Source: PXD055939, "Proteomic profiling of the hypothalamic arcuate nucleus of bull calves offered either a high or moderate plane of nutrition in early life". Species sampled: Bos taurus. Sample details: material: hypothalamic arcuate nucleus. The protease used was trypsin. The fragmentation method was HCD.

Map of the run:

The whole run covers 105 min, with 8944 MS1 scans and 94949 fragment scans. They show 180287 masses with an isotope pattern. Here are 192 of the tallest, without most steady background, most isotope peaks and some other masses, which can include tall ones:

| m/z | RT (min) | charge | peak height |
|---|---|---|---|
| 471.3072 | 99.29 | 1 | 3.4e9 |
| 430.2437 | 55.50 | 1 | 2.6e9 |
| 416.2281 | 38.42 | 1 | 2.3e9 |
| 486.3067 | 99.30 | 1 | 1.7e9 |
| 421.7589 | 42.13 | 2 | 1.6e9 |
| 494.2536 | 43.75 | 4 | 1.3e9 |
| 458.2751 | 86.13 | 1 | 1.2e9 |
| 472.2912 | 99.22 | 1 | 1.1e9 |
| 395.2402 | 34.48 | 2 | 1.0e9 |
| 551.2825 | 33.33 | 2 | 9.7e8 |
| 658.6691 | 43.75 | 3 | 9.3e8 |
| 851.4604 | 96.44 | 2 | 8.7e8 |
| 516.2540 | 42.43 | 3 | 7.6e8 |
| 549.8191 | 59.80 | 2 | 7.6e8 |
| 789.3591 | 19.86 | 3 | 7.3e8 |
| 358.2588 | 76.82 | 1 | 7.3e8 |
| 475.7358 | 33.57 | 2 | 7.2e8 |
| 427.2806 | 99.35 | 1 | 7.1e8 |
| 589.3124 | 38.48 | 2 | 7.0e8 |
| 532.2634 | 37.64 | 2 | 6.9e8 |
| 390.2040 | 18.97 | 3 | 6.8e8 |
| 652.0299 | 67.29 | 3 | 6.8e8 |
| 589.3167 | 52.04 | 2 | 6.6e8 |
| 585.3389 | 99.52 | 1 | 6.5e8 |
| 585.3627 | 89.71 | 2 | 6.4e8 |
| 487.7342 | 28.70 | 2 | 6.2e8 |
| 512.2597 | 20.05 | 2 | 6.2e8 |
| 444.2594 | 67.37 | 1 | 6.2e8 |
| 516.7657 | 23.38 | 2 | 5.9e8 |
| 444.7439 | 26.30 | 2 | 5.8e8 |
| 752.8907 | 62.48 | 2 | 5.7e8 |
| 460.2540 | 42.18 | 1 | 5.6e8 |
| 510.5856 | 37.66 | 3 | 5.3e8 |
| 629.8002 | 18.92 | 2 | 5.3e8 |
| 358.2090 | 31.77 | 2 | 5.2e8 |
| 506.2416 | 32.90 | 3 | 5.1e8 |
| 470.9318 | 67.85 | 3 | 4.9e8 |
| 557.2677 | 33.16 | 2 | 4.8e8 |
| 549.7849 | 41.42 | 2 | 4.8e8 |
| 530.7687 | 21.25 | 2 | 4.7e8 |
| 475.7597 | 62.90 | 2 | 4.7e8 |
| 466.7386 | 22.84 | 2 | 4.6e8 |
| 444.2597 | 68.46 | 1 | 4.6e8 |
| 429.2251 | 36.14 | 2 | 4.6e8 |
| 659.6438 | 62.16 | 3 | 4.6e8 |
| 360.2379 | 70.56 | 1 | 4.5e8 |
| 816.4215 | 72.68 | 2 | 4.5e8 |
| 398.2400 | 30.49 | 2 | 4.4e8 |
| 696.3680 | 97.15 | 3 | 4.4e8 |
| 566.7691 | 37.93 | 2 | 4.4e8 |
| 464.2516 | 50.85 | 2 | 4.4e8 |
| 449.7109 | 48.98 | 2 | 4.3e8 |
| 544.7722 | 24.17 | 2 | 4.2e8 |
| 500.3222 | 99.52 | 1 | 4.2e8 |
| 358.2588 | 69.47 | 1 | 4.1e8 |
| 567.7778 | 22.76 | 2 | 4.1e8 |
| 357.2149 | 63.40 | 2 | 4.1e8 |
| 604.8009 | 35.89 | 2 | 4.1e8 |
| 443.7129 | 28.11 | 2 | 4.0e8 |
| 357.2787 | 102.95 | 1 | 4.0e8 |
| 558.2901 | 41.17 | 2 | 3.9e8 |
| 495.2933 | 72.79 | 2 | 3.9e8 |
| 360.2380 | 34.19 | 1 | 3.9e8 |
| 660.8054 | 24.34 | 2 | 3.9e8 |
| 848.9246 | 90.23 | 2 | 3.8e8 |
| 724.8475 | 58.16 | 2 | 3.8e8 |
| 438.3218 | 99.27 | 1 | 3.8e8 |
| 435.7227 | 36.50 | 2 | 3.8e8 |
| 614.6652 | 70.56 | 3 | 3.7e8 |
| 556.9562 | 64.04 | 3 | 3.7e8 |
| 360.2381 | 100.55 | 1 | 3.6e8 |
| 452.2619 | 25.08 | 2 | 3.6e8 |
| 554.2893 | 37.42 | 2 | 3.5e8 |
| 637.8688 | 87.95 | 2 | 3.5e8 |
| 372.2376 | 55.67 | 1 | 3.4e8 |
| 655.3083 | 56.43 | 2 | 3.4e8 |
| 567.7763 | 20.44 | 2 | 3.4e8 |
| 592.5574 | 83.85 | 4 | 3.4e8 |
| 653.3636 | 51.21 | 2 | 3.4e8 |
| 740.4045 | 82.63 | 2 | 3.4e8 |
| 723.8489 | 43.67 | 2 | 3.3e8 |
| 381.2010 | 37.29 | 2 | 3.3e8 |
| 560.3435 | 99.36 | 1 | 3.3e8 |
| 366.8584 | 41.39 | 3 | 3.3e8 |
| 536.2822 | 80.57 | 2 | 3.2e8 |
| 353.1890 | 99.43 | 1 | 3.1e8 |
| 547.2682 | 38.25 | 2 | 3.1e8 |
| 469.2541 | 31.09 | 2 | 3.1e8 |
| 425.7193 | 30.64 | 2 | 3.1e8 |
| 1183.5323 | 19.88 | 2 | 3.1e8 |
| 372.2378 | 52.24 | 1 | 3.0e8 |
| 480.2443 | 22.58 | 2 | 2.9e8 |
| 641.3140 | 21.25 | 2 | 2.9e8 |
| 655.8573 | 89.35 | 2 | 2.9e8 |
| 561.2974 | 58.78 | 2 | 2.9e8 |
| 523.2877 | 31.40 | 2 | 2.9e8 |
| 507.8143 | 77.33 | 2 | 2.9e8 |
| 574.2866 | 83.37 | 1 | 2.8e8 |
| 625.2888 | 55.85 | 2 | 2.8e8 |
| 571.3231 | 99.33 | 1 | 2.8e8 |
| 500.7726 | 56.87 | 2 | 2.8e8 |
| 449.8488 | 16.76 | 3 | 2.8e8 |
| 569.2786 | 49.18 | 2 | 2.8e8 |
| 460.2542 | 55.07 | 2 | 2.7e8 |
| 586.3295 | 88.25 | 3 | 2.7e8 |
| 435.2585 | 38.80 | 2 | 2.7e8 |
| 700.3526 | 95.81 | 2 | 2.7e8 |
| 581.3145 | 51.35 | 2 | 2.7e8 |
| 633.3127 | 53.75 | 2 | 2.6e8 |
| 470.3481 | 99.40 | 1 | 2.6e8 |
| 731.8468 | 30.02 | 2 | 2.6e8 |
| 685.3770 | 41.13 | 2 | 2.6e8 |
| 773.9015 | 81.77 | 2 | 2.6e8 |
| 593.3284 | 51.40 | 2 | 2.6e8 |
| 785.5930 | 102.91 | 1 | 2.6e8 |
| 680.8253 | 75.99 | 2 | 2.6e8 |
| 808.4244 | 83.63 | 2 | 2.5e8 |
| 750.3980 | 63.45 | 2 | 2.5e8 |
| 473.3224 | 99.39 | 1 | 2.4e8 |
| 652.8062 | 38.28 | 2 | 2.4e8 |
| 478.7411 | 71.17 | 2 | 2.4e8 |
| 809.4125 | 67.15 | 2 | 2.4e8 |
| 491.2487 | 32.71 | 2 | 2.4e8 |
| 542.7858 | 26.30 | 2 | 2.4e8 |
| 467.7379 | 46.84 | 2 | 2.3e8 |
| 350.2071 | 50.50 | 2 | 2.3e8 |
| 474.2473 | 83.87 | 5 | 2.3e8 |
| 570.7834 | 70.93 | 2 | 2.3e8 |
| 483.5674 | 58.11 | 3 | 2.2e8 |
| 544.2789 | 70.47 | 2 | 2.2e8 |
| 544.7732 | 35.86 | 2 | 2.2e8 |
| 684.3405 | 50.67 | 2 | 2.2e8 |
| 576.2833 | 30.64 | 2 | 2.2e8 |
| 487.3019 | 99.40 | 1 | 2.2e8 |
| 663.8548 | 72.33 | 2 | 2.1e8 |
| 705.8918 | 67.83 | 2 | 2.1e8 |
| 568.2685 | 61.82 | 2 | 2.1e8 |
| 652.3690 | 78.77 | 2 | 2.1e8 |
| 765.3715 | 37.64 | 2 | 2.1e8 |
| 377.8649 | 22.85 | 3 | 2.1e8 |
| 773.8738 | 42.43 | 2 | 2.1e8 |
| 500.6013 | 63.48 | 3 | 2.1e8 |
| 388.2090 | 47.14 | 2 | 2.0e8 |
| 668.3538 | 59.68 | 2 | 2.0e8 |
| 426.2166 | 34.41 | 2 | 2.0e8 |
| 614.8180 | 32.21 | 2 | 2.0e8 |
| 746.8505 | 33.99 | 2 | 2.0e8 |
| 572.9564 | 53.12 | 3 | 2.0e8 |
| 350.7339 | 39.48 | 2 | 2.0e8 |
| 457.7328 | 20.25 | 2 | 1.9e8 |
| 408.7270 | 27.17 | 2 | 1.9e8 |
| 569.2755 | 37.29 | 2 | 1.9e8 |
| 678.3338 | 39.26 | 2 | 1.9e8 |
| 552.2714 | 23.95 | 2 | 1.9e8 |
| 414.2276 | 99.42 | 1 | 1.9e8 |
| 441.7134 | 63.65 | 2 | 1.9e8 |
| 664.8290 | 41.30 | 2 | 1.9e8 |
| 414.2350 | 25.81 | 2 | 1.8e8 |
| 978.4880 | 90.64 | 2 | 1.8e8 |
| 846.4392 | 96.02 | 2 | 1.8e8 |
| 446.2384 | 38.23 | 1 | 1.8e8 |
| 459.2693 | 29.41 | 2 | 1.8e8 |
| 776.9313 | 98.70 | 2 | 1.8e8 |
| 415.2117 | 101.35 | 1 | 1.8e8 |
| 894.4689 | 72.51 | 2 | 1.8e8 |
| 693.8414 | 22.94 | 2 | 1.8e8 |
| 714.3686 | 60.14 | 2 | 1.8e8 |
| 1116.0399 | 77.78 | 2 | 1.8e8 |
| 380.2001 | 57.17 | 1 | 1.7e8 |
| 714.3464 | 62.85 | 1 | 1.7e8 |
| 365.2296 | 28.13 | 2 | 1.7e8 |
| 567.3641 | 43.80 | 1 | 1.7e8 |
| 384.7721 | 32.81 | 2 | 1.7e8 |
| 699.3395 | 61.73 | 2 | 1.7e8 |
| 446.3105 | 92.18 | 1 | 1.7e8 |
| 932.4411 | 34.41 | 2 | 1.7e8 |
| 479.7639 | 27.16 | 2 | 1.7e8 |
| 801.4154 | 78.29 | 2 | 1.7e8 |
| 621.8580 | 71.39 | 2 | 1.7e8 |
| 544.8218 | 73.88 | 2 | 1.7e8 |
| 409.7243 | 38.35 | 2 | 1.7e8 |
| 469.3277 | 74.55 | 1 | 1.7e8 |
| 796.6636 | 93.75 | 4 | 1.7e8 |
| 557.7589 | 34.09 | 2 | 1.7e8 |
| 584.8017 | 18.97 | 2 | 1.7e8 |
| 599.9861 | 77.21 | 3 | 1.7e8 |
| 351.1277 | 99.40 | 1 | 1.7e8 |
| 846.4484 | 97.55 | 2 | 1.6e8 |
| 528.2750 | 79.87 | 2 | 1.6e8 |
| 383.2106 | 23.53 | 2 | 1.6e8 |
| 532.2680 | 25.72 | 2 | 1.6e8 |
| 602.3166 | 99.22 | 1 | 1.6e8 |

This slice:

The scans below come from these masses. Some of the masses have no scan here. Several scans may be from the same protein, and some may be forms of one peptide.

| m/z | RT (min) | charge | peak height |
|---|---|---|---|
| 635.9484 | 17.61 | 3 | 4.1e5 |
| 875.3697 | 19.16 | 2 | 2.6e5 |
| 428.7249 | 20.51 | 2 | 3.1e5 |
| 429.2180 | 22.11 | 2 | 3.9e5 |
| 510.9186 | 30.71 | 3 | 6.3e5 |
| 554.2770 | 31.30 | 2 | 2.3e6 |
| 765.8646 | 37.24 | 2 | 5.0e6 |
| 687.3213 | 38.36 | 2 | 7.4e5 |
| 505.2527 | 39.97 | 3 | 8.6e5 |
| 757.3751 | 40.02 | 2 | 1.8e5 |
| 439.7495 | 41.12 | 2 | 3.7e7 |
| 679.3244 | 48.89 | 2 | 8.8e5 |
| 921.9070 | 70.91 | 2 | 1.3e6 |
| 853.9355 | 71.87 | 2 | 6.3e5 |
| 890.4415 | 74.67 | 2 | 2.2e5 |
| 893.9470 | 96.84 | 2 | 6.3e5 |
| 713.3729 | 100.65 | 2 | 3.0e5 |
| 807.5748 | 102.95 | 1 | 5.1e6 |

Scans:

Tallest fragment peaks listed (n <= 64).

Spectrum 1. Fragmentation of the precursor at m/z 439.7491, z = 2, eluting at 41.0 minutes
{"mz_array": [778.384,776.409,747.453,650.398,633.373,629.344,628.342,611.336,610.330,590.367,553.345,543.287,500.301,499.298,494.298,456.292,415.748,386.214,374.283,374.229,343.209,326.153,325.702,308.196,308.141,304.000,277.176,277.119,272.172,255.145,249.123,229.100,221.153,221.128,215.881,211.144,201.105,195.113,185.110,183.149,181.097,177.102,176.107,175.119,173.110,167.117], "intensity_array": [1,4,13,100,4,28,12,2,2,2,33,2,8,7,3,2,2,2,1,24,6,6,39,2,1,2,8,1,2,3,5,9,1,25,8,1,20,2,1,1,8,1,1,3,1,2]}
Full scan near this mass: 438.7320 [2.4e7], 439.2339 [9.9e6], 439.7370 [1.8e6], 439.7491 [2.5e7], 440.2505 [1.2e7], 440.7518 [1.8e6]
Assigned peaks: 167.117: int(PP-CO) | 175.119: y1 | 183.149: int(PL-CO) | 195.113: int(PP) | 201.105: a2 | 211.144: int(PL) | 229.100: b2 | 277.176: y5(2+) | 308.141: b3-H2O | 308.196: int(PPL) | 325.702: y6(2+) | 326.153: b3 | 343.209: y3 | 374.229: y7(2+) | 456.292: y4 | 553.345: y5 | 633.373: y6-NH3 | 650.398: y6 | 747.453: y7
Rank 1: MPPPLPAR
Posterior probability: 98%
From: Glial fibrillary acidic protein (GFAP, Q28115)

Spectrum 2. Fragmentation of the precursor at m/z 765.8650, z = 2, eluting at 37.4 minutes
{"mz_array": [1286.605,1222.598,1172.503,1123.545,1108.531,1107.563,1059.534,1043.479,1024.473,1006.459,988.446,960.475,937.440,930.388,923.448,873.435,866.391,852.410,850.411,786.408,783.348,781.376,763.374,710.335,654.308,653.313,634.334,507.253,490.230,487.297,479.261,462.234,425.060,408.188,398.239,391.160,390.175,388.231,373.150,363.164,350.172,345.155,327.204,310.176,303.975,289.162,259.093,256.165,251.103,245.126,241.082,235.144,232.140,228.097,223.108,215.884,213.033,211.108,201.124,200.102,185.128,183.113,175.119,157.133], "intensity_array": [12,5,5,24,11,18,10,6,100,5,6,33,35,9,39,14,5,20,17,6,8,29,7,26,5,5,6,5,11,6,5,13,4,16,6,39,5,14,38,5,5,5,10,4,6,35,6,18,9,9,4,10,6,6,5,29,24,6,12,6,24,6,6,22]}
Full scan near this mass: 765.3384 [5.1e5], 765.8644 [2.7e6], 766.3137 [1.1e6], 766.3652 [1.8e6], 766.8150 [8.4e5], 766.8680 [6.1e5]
Assigned peaks: 175.119: y1 | 223.108: int(SY-CO) | 228.097: b2-NH3 | 232.140: y2 | 245.126: b2 | 251.103: int(SY) | 256.165: int(VVG) | 289.162: y3 | 350.172: int(SYV) | 388.231: y4 | 390.175: b3-H2O | 391.160: b3-NH3 | 408.188: b3 | 479.261: a4 | 487.297: y5 | 490.230: b4-NH3 | 507.253: b4 | 634.334: y6 | 763.374: y7 | 786.408: y8-CH4SO | 850.411: y8 | 937.440: y9 | 960.475: y10-CH4SO | 1006.459: y10-H2O | 1024.473: y10 | 1123.545: y11 | 1286.605: y12
Rank 1: R[Deamidated]SYVSSSEM[Oxidation]VVGGR
Posterior probability: 90%
From: Glial fibrillary acidic protein (GFAP, Q28115)

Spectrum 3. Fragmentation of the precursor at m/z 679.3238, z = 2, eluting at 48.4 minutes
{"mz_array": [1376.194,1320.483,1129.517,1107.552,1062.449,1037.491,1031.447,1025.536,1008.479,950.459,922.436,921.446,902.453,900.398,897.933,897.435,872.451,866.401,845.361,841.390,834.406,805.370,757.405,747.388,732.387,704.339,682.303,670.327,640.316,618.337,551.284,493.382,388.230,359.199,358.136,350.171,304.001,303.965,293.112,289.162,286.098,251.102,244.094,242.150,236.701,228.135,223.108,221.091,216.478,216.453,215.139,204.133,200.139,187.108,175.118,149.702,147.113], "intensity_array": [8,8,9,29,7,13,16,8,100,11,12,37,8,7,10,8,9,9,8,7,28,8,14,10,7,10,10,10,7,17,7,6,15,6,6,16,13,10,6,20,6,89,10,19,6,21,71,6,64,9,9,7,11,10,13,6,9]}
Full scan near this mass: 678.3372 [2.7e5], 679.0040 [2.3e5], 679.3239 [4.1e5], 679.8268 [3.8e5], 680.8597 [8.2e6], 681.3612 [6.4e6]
Compared with scan 2, the neutral mass is about 173.08 Da lighter. Shared peaks include that scan's y1, y3 and y4.
Assigned peaks: 175.118: y1 | 187.108: int(VS) | 223.108: a2 | 251.102: b2 | 289.162: y3 | 350.171: b3 | 388.230: y4 | 618.337: y6 | 747.388: y7 | 834.406: y8 | 921.446: y9 | 1008.479: y10 | 1107.552: y11
Rank 1: SYVSSSEMVVGGR
Posterior probability: 99%
From: Glial fibrillary acidic protein (GFAP, Q28115)

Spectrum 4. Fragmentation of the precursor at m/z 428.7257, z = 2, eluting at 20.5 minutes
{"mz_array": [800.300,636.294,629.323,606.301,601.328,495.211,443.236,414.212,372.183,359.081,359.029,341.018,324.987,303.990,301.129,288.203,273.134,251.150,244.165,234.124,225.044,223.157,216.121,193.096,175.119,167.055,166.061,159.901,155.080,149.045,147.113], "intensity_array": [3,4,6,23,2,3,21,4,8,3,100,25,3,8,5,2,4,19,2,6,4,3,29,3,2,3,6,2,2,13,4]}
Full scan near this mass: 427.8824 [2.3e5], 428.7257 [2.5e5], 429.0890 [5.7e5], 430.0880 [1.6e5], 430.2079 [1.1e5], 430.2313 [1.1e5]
Assigned peaks: 175.119: y1 | 223.157: a2 | 251.150: b2 | 372.183: y6(2+) | 414.212: b3 | 443.236: y4 | 606.301: y5
Rank 1: LHYPNGR
Posterior probability: 95%
From: Glutathione S-transferase A4 (GSTA4, Q5E9G0)

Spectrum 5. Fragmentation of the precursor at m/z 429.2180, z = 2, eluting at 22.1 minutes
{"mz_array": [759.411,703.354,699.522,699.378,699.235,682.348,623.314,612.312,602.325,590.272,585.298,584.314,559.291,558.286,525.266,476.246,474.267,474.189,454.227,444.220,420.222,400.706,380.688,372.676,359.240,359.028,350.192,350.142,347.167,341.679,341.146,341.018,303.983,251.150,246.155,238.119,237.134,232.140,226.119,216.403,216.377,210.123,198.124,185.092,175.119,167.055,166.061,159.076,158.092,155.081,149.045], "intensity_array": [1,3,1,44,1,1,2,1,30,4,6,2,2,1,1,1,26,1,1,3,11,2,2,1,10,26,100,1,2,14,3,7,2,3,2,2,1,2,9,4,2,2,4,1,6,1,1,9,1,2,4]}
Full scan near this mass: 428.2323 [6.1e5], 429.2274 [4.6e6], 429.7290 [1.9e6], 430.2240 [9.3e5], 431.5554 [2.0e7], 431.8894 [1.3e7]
Assigned peaks: 158.092: y1-NH3 | 175.119: y1 | 251.150: b2 | 347.167: y3 | 444.220: y4 | 703.354: y6-NH3
Rank 1: HIYPGDR
Posterior probability: 60%

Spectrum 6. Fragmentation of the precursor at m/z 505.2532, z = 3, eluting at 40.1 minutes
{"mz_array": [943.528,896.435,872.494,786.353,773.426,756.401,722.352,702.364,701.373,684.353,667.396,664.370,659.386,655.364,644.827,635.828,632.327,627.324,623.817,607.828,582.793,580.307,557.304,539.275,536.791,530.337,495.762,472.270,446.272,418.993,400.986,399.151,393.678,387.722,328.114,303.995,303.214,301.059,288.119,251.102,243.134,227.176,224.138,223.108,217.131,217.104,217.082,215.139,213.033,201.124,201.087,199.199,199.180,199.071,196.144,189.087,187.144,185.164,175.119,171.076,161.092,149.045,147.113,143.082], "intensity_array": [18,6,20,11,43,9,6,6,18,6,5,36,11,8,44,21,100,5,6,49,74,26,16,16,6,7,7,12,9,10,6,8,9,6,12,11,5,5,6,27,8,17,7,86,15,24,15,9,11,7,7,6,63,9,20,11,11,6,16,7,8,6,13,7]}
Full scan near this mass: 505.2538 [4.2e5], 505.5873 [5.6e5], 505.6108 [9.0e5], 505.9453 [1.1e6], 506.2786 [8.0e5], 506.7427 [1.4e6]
Assigned peaks: 175.119: y1 | 223.108: a2 | 251.102: b2 | 387.722: y7(2+) | 495.762: y9(2+) | 539.275: y10(2+) | 582.793: y11(2+) | 623.817: y12-NH3(2+) | 632.327: y12(2+)
Rank 1: SYVSSSEMVVGGRR
Posterior probability: 90%
From: Glial fibrillary acidic protein (GFAP, Q28115)
Probable co-eluting peptide: LLESEAVNENLRK (3+, m/z 505.61): 147.113: y1 | 227.176: b2 | 303.214: y2 | 530.337: y4 | 659.386: y5 | 773.426: y6 | 872.494: y7 | 943.528: y8

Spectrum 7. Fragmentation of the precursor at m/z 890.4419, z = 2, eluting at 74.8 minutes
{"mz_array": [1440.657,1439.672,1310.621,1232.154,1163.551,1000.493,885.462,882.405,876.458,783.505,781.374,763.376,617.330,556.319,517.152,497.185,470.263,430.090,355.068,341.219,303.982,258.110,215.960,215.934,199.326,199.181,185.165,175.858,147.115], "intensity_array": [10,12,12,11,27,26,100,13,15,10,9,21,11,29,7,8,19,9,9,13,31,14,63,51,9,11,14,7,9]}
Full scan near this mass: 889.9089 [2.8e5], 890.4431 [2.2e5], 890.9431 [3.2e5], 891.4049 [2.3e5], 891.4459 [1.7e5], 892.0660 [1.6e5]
Assigned peaks: 185.165: a2 | 258.110: int(QE) | 341.219: b3 | 470.263: b4 | 556.319: y5 | 617.330: b5 | 763.376: b6-NH3 | 885.462: y8 | 1000.493: y9 | 1163.551: y10 | 1310.621: y11 | 1439.672: y12
Rank 1: IVQEFYDPMTPVNAR
Posterior probability: 90%
From: Claudin-1 (CLDN1, Q6L708)

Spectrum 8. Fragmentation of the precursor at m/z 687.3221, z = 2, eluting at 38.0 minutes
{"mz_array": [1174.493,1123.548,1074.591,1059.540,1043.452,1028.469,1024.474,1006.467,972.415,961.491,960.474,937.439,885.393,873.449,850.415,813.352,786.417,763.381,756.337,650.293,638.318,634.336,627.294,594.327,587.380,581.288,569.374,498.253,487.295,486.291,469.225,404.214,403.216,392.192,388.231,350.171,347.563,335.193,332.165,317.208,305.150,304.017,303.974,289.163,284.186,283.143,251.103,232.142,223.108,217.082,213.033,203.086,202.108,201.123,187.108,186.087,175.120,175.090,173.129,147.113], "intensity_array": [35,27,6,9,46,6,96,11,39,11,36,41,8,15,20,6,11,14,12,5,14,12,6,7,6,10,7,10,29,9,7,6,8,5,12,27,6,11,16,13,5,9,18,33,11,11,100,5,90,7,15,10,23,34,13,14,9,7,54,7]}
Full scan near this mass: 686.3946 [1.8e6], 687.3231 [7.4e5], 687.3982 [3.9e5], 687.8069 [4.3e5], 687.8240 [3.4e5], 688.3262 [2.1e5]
Compared with scan 3, the neutral mass is about 16.00 Da heavier. Recurring here: that scan's b2, b3, y1, y3 and y4. Shifted by that mass: that scan's y6 to 634.336, y7 to 763.381, y8 to 850.415, y9 to 937.439, y10 to 1024.474.
Assigned peaks: 175.120: y1 | 187.108: int(VS) | 217.082: int(SE) | 223.108: a2 | 232.142: y2 | 251.103: b2 | 289.163: y3 | 332.165: b3-H2O | 350.171: b3 | 388.231: y4 | 469.225: y9(2+) | 487.295: y5 | 634.336: y6 | 763.381: y7 | 786.417: y8-CH4SO | 850.415: y8 | 873.449: y9-CH4SO | 937.439: y9 | 960.474: y10-CH4SO | 1006.467: y10-H2O | 1024.474: y10 | 1059.540: y11-CH4SO | 1123.548: y11
Rank 1: SYVSSSEM[Oxidation]VVGGR
Posterior probability: 99%
From: Glial fibrillary acidic protein (GFAP, Q28115)
Probable co-eluting peptide: SLMASEEEYSTK (2+, m/z 687.81): 147.113: y1 | 201.123: b2 | 335.193: y3 | 972.415: y8 | 1043.452: y9 | 1174.493: y10

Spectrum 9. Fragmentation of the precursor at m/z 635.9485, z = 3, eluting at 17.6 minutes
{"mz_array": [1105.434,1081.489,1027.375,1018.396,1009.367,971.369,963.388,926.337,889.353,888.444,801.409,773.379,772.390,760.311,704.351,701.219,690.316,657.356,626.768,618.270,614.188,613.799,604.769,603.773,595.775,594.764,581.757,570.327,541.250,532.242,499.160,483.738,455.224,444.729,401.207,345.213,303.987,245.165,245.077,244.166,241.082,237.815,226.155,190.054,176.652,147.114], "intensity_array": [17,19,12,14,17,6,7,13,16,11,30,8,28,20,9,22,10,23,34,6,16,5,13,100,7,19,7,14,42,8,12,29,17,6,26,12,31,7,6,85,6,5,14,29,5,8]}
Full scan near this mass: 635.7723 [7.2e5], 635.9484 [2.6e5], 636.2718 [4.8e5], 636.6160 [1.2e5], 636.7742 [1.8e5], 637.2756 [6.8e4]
Assigned peaks: 147.114: y1 | 401.207: y8(2+) | 444.729: y9(2+) | 704.351: y7 | 760.311: b6 | 801.409: y8 | 888.444: y9 | 889.353: b7 | 1018.396: b8 | 1105.434: b9
Rank 1: RTEEEDEESPDAQTAAK
Posterior probability: 90%
From: Regulator of G-protein signaling 10 (RGS10, Q2KHW7)

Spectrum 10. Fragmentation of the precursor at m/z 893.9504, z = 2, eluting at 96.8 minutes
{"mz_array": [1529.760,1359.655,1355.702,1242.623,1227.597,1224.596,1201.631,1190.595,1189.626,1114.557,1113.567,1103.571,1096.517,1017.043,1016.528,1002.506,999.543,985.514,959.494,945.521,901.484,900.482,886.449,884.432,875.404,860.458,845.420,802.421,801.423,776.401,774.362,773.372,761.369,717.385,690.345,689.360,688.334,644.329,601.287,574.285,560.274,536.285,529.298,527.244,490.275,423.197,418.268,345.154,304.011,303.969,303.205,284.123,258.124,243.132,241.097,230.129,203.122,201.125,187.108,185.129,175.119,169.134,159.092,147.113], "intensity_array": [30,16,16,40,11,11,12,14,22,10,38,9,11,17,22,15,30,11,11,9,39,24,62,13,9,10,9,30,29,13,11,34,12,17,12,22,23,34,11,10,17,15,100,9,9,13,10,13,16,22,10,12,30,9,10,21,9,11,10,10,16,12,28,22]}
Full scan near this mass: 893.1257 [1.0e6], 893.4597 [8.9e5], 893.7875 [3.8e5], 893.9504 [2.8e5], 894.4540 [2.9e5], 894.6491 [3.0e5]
Assigned peaks: 147.113: y1 | 159.092: Imm-W | 201.125: int(SL) | 230.129: a2 | 243.132: int(LE) | 258.124: b2 | 284.123: int(PEG) | 303.205: y3 | 345.154: b3 | 529.298: y5 | 644.329: y6 | 773.372: y7 | 884.432: b8-NH3 | 886.449: y8 | 999.543: y9 | 1113.567: y10 | 1224.596: y11-H2O | 1242.623: y11 | 1355.702: y12 | 1529.760: y14
Rank 1: WASSLENLLEDPEGVK
Posterior probability: 99%
From: Regulator of G-protein signaling 10 (RGS10, Q2KHW7)

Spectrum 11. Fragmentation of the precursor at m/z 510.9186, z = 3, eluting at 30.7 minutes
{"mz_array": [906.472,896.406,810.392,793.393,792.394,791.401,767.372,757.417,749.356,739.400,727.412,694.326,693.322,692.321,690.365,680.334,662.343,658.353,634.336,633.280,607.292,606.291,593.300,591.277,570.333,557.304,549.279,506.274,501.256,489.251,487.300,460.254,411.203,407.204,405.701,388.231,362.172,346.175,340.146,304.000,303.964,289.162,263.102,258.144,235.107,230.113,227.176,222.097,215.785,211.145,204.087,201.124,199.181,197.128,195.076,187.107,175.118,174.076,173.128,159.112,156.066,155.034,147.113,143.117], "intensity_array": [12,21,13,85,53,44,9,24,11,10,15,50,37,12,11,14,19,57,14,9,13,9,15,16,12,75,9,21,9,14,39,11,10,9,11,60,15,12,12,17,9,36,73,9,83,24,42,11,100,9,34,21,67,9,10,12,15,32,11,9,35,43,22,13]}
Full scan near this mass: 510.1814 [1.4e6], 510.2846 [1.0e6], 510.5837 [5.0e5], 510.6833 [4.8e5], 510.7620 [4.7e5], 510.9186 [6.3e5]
Assigned peaks: 175.118: y1 | 289.162: y3 | 388.231: y4 | 407.204: b3 | 487.300: y5 | 489.251: b4-NH3 | 506.274: b4 | 570.333: y6-CH4SO | 593.300: b5 | 634.336: y6 | 680.334: b6 | 749.356: b7-H2O | 767.372: b7 | 896.406: b8
Rank 1: RSYVSSSEM[Oxidation]VVGGR isolated at M+1
Posterior probability: 99%
From: Glial fibrillary acidic protein (GFAP, Q28115)

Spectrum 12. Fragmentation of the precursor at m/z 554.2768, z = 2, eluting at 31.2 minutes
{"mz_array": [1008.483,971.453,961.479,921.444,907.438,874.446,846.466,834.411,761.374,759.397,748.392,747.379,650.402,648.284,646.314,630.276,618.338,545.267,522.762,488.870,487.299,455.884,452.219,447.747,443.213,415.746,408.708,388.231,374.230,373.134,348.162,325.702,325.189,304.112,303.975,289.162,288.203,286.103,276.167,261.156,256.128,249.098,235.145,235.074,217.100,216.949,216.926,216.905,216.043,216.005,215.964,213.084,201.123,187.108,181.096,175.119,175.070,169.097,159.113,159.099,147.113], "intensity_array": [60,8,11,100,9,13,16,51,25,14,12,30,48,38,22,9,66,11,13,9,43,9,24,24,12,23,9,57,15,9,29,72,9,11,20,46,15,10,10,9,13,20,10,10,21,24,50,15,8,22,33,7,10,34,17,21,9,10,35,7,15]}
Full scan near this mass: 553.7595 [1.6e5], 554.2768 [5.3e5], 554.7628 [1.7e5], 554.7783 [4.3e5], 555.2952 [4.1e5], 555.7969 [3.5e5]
Relative to scan 3, the neutral mass is about 250.09 Da lighter. The peaks in common include that scan's y1, y3, y4, y6, y7, y8, y9 and y10.
Assigned peaks: 159.113: a2 | 169.097: b2-H2O | 175.070: int(SS) | 175.119: y1 | 187.108: b2 | 256.128: b3-H2O | 286.103: int(SSE-H2O) | 289.162: y3 | 304.112: int(SSE) | 388.231: y4 | 408.708: y8-H2O(2+) | 452.219: y9-H2O(2+) | 487.299: y5 | 545.267: p-H2O(2+) | 618.338: y6 | 747.379: y7 | 834.411: y8 | 921.444: y9 | 1008.483: y10
Rank 1: VSSSEMVVGGR
Posterior probability: 99%
From: Glial fibrillary acidic protein (GFAP, Q28115)

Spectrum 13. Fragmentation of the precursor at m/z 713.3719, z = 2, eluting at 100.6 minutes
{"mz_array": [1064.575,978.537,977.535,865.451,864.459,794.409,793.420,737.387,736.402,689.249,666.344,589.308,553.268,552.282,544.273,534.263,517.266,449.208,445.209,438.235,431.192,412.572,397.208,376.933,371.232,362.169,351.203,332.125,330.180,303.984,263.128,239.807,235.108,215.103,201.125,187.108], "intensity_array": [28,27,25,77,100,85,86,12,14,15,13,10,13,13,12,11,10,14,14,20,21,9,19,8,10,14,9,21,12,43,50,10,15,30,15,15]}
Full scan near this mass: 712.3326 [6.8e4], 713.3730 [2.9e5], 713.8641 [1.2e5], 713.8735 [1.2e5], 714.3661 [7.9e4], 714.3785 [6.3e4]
Assigned peaks: 187.108: a2 | 201.125: int(SL) | 215.103: b2 | 235.108: int(FS) | 351.203: y3 | 362.169: b3 | 397.208: y8(2+) | 431.192: b4-H2O | 438.235: y4 | 449.208: b4 | 534.263: y5-H2O | 544.273: b5-H2O | 552.282: y5 | 736.402: y7 | 793.420: y8 | 864.459: y9 | 977.535: y10 | 978.537: y10+i | 1064.575: y11
Rank 1: VDFSLAGALNSGFK
Posterior probability: 99%
From: Glial fibrillary acidic protein (GFAP, Q28115)

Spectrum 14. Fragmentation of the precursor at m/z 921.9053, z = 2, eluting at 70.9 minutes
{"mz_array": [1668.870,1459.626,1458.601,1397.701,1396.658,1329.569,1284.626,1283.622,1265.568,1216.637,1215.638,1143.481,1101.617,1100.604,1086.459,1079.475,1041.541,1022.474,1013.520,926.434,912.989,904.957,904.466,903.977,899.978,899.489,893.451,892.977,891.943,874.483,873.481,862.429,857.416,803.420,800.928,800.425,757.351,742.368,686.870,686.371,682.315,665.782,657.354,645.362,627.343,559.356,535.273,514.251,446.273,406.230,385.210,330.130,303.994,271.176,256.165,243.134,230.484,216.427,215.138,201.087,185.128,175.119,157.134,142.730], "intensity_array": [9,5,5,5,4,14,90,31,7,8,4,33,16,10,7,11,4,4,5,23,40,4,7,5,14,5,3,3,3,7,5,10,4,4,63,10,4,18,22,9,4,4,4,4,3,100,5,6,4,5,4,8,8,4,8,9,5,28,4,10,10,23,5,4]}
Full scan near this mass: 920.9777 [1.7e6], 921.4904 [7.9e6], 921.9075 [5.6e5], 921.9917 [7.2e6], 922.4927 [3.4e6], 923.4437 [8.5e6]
Assigned peaks: 157.134: a2 | 185.128: b2 | 256.165: b3 | 385.210: b4 | 406.230: y4 | 514.251: b5 | 535.273: y5 | 757.351: b7 | 862.429: y8-CH4SO | 926.434: y8 | 1086.459: y9 | 1143.481: y10 | 1265.568: y11-CH4SO | 1329.569: y11 | 1458.601: y12
Rank 1: ALAEEWGC[Carbamidomethyl]PFM[Oxidation]ETSAK
Posterior probability: 99%
From: Ras-related protein Rap-2 (RAP2A, E1BNQ3)
Probable co-eluting peptide: LEVERDNLAQDLGTLR (2+, m/z 921.49): 175.119: y1 | 243.134: b2 | 446.273: y4 | 559.356: y5 | 627.343: b5 | 873.481: y8 | 1100.604: y10 | 1215.638: y11 | 1283.622: b11

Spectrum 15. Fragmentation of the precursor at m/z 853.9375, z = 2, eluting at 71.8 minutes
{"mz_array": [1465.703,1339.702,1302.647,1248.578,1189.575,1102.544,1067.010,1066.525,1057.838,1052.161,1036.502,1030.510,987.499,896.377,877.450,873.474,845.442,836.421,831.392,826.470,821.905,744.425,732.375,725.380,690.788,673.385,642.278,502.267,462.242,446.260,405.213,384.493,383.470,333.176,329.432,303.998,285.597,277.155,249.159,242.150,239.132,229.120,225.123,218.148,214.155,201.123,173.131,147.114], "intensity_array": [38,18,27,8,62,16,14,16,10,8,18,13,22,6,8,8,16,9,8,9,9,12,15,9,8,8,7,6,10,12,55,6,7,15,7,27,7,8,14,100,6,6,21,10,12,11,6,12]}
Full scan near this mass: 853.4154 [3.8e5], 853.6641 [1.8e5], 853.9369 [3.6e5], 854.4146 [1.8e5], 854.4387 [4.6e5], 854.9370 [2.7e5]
Assigned peaks: 147.114: y1 | 201.123: y2-NH3 | 214.155: a2 | 218.148: y2 | 225.123: b2-NH3 | 229.120: int(LD) | 242.150: b2 | 249.159: int(YL-CO) | 277.155: int(YL) | 333.176: y3 | 405.213: b3 | 446.260: y4 | 673.385: y6 | 744.425: y7 | 873.474: y8 | 987.499: y9 | 1102.544: y10 | 1189.575: y11 | 1302.647: y12 | 1465.703: y13
Rank 1: IQYLSDNEANLLDAK
Posterior probability: 99%
From: Macrophage scavenger receptor types I and II (MSR1, P21758)

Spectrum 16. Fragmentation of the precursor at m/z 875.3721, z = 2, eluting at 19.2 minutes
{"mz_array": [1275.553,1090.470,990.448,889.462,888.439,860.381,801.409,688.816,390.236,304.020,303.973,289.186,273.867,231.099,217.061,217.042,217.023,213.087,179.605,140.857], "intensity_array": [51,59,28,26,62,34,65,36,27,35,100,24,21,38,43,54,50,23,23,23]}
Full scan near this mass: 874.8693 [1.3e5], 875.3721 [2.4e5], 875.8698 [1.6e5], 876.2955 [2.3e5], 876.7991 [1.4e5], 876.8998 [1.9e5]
Assigned peaks: 213.087: b2-H2O | 231.099: b2 | 289.186: y3 | 390.236: y4 | 801.409: y8 | 888.439: y9
Rank 1: TEEEDEESPDAQTAAK
Posterior probability: 90%
From: Regulator of G-protein signaling 10 (RGS10, Q2KHW7)

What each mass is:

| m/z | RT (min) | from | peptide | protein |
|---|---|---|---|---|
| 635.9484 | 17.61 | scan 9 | RTEEEDEESPDAQTAAK | RGS10 |
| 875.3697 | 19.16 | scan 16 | TEEEDEESPDAQTAAK | RGS10 |
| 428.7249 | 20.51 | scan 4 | LHYPNGR | GSTA4 |
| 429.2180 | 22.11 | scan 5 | HIYPGDR (uncertain) | - |
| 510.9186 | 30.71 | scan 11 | RSYVSSSEM[Oxidation]VVGGR isolated at M+1 | GFAP |
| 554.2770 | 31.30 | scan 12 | VSSSEMVVGGR | GFAP |
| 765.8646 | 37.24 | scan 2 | R[Deamidated]SYVSSSEM[Oxidation]VVGGR | GFAP |
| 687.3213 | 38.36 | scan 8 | SYVSSSEM[Oxidation]VVGGR | GFAP |
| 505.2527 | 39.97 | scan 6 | SYVSSSEMVVGGRR | GFAP |
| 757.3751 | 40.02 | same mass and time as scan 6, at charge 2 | SYVSSSEMVVGGRR | GFAP |
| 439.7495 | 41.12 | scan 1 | MPPPLPAR | GFAP |
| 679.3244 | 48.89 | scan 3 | SYVSSSEMVVGGR | GFAP |
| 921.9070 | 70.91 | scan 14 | ALAEEWGC[Carbamidomethyl]PFM[Oxidation]ETSAK | RAP2A |
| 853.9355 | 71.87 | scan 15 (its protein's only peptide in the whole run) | IQYLSDNEANLLDAK | MSR1 (rests on one peptide) |
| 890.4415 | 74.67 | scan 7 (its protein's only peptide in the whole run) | IVQEFYDPMTPVNAR | CLDN1 (rests on one peptide) |
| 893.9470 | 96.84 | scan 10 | WASSLENLLEDPEGVK | RGS10 |
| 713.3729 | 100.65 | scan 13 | VDFSLAGALNSGFK | GFAP |
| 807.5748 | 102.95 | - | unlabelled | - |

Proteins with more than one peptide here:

- Scans 1, 2, 3, 6, 8, 11, 12 and 13: 6 peptides of Glial fibrillary acidic protein (GFAP, Q28115). These scans cover residues 12-26 and 38-59 of its 428 residues.
- Scans 9, 10 and 16: 3 peptides of Regulator of G-protein signaling 10 (RGS10, Q2KHW7). These scans cover residues 38-53 and 157-173 of its 181 residues.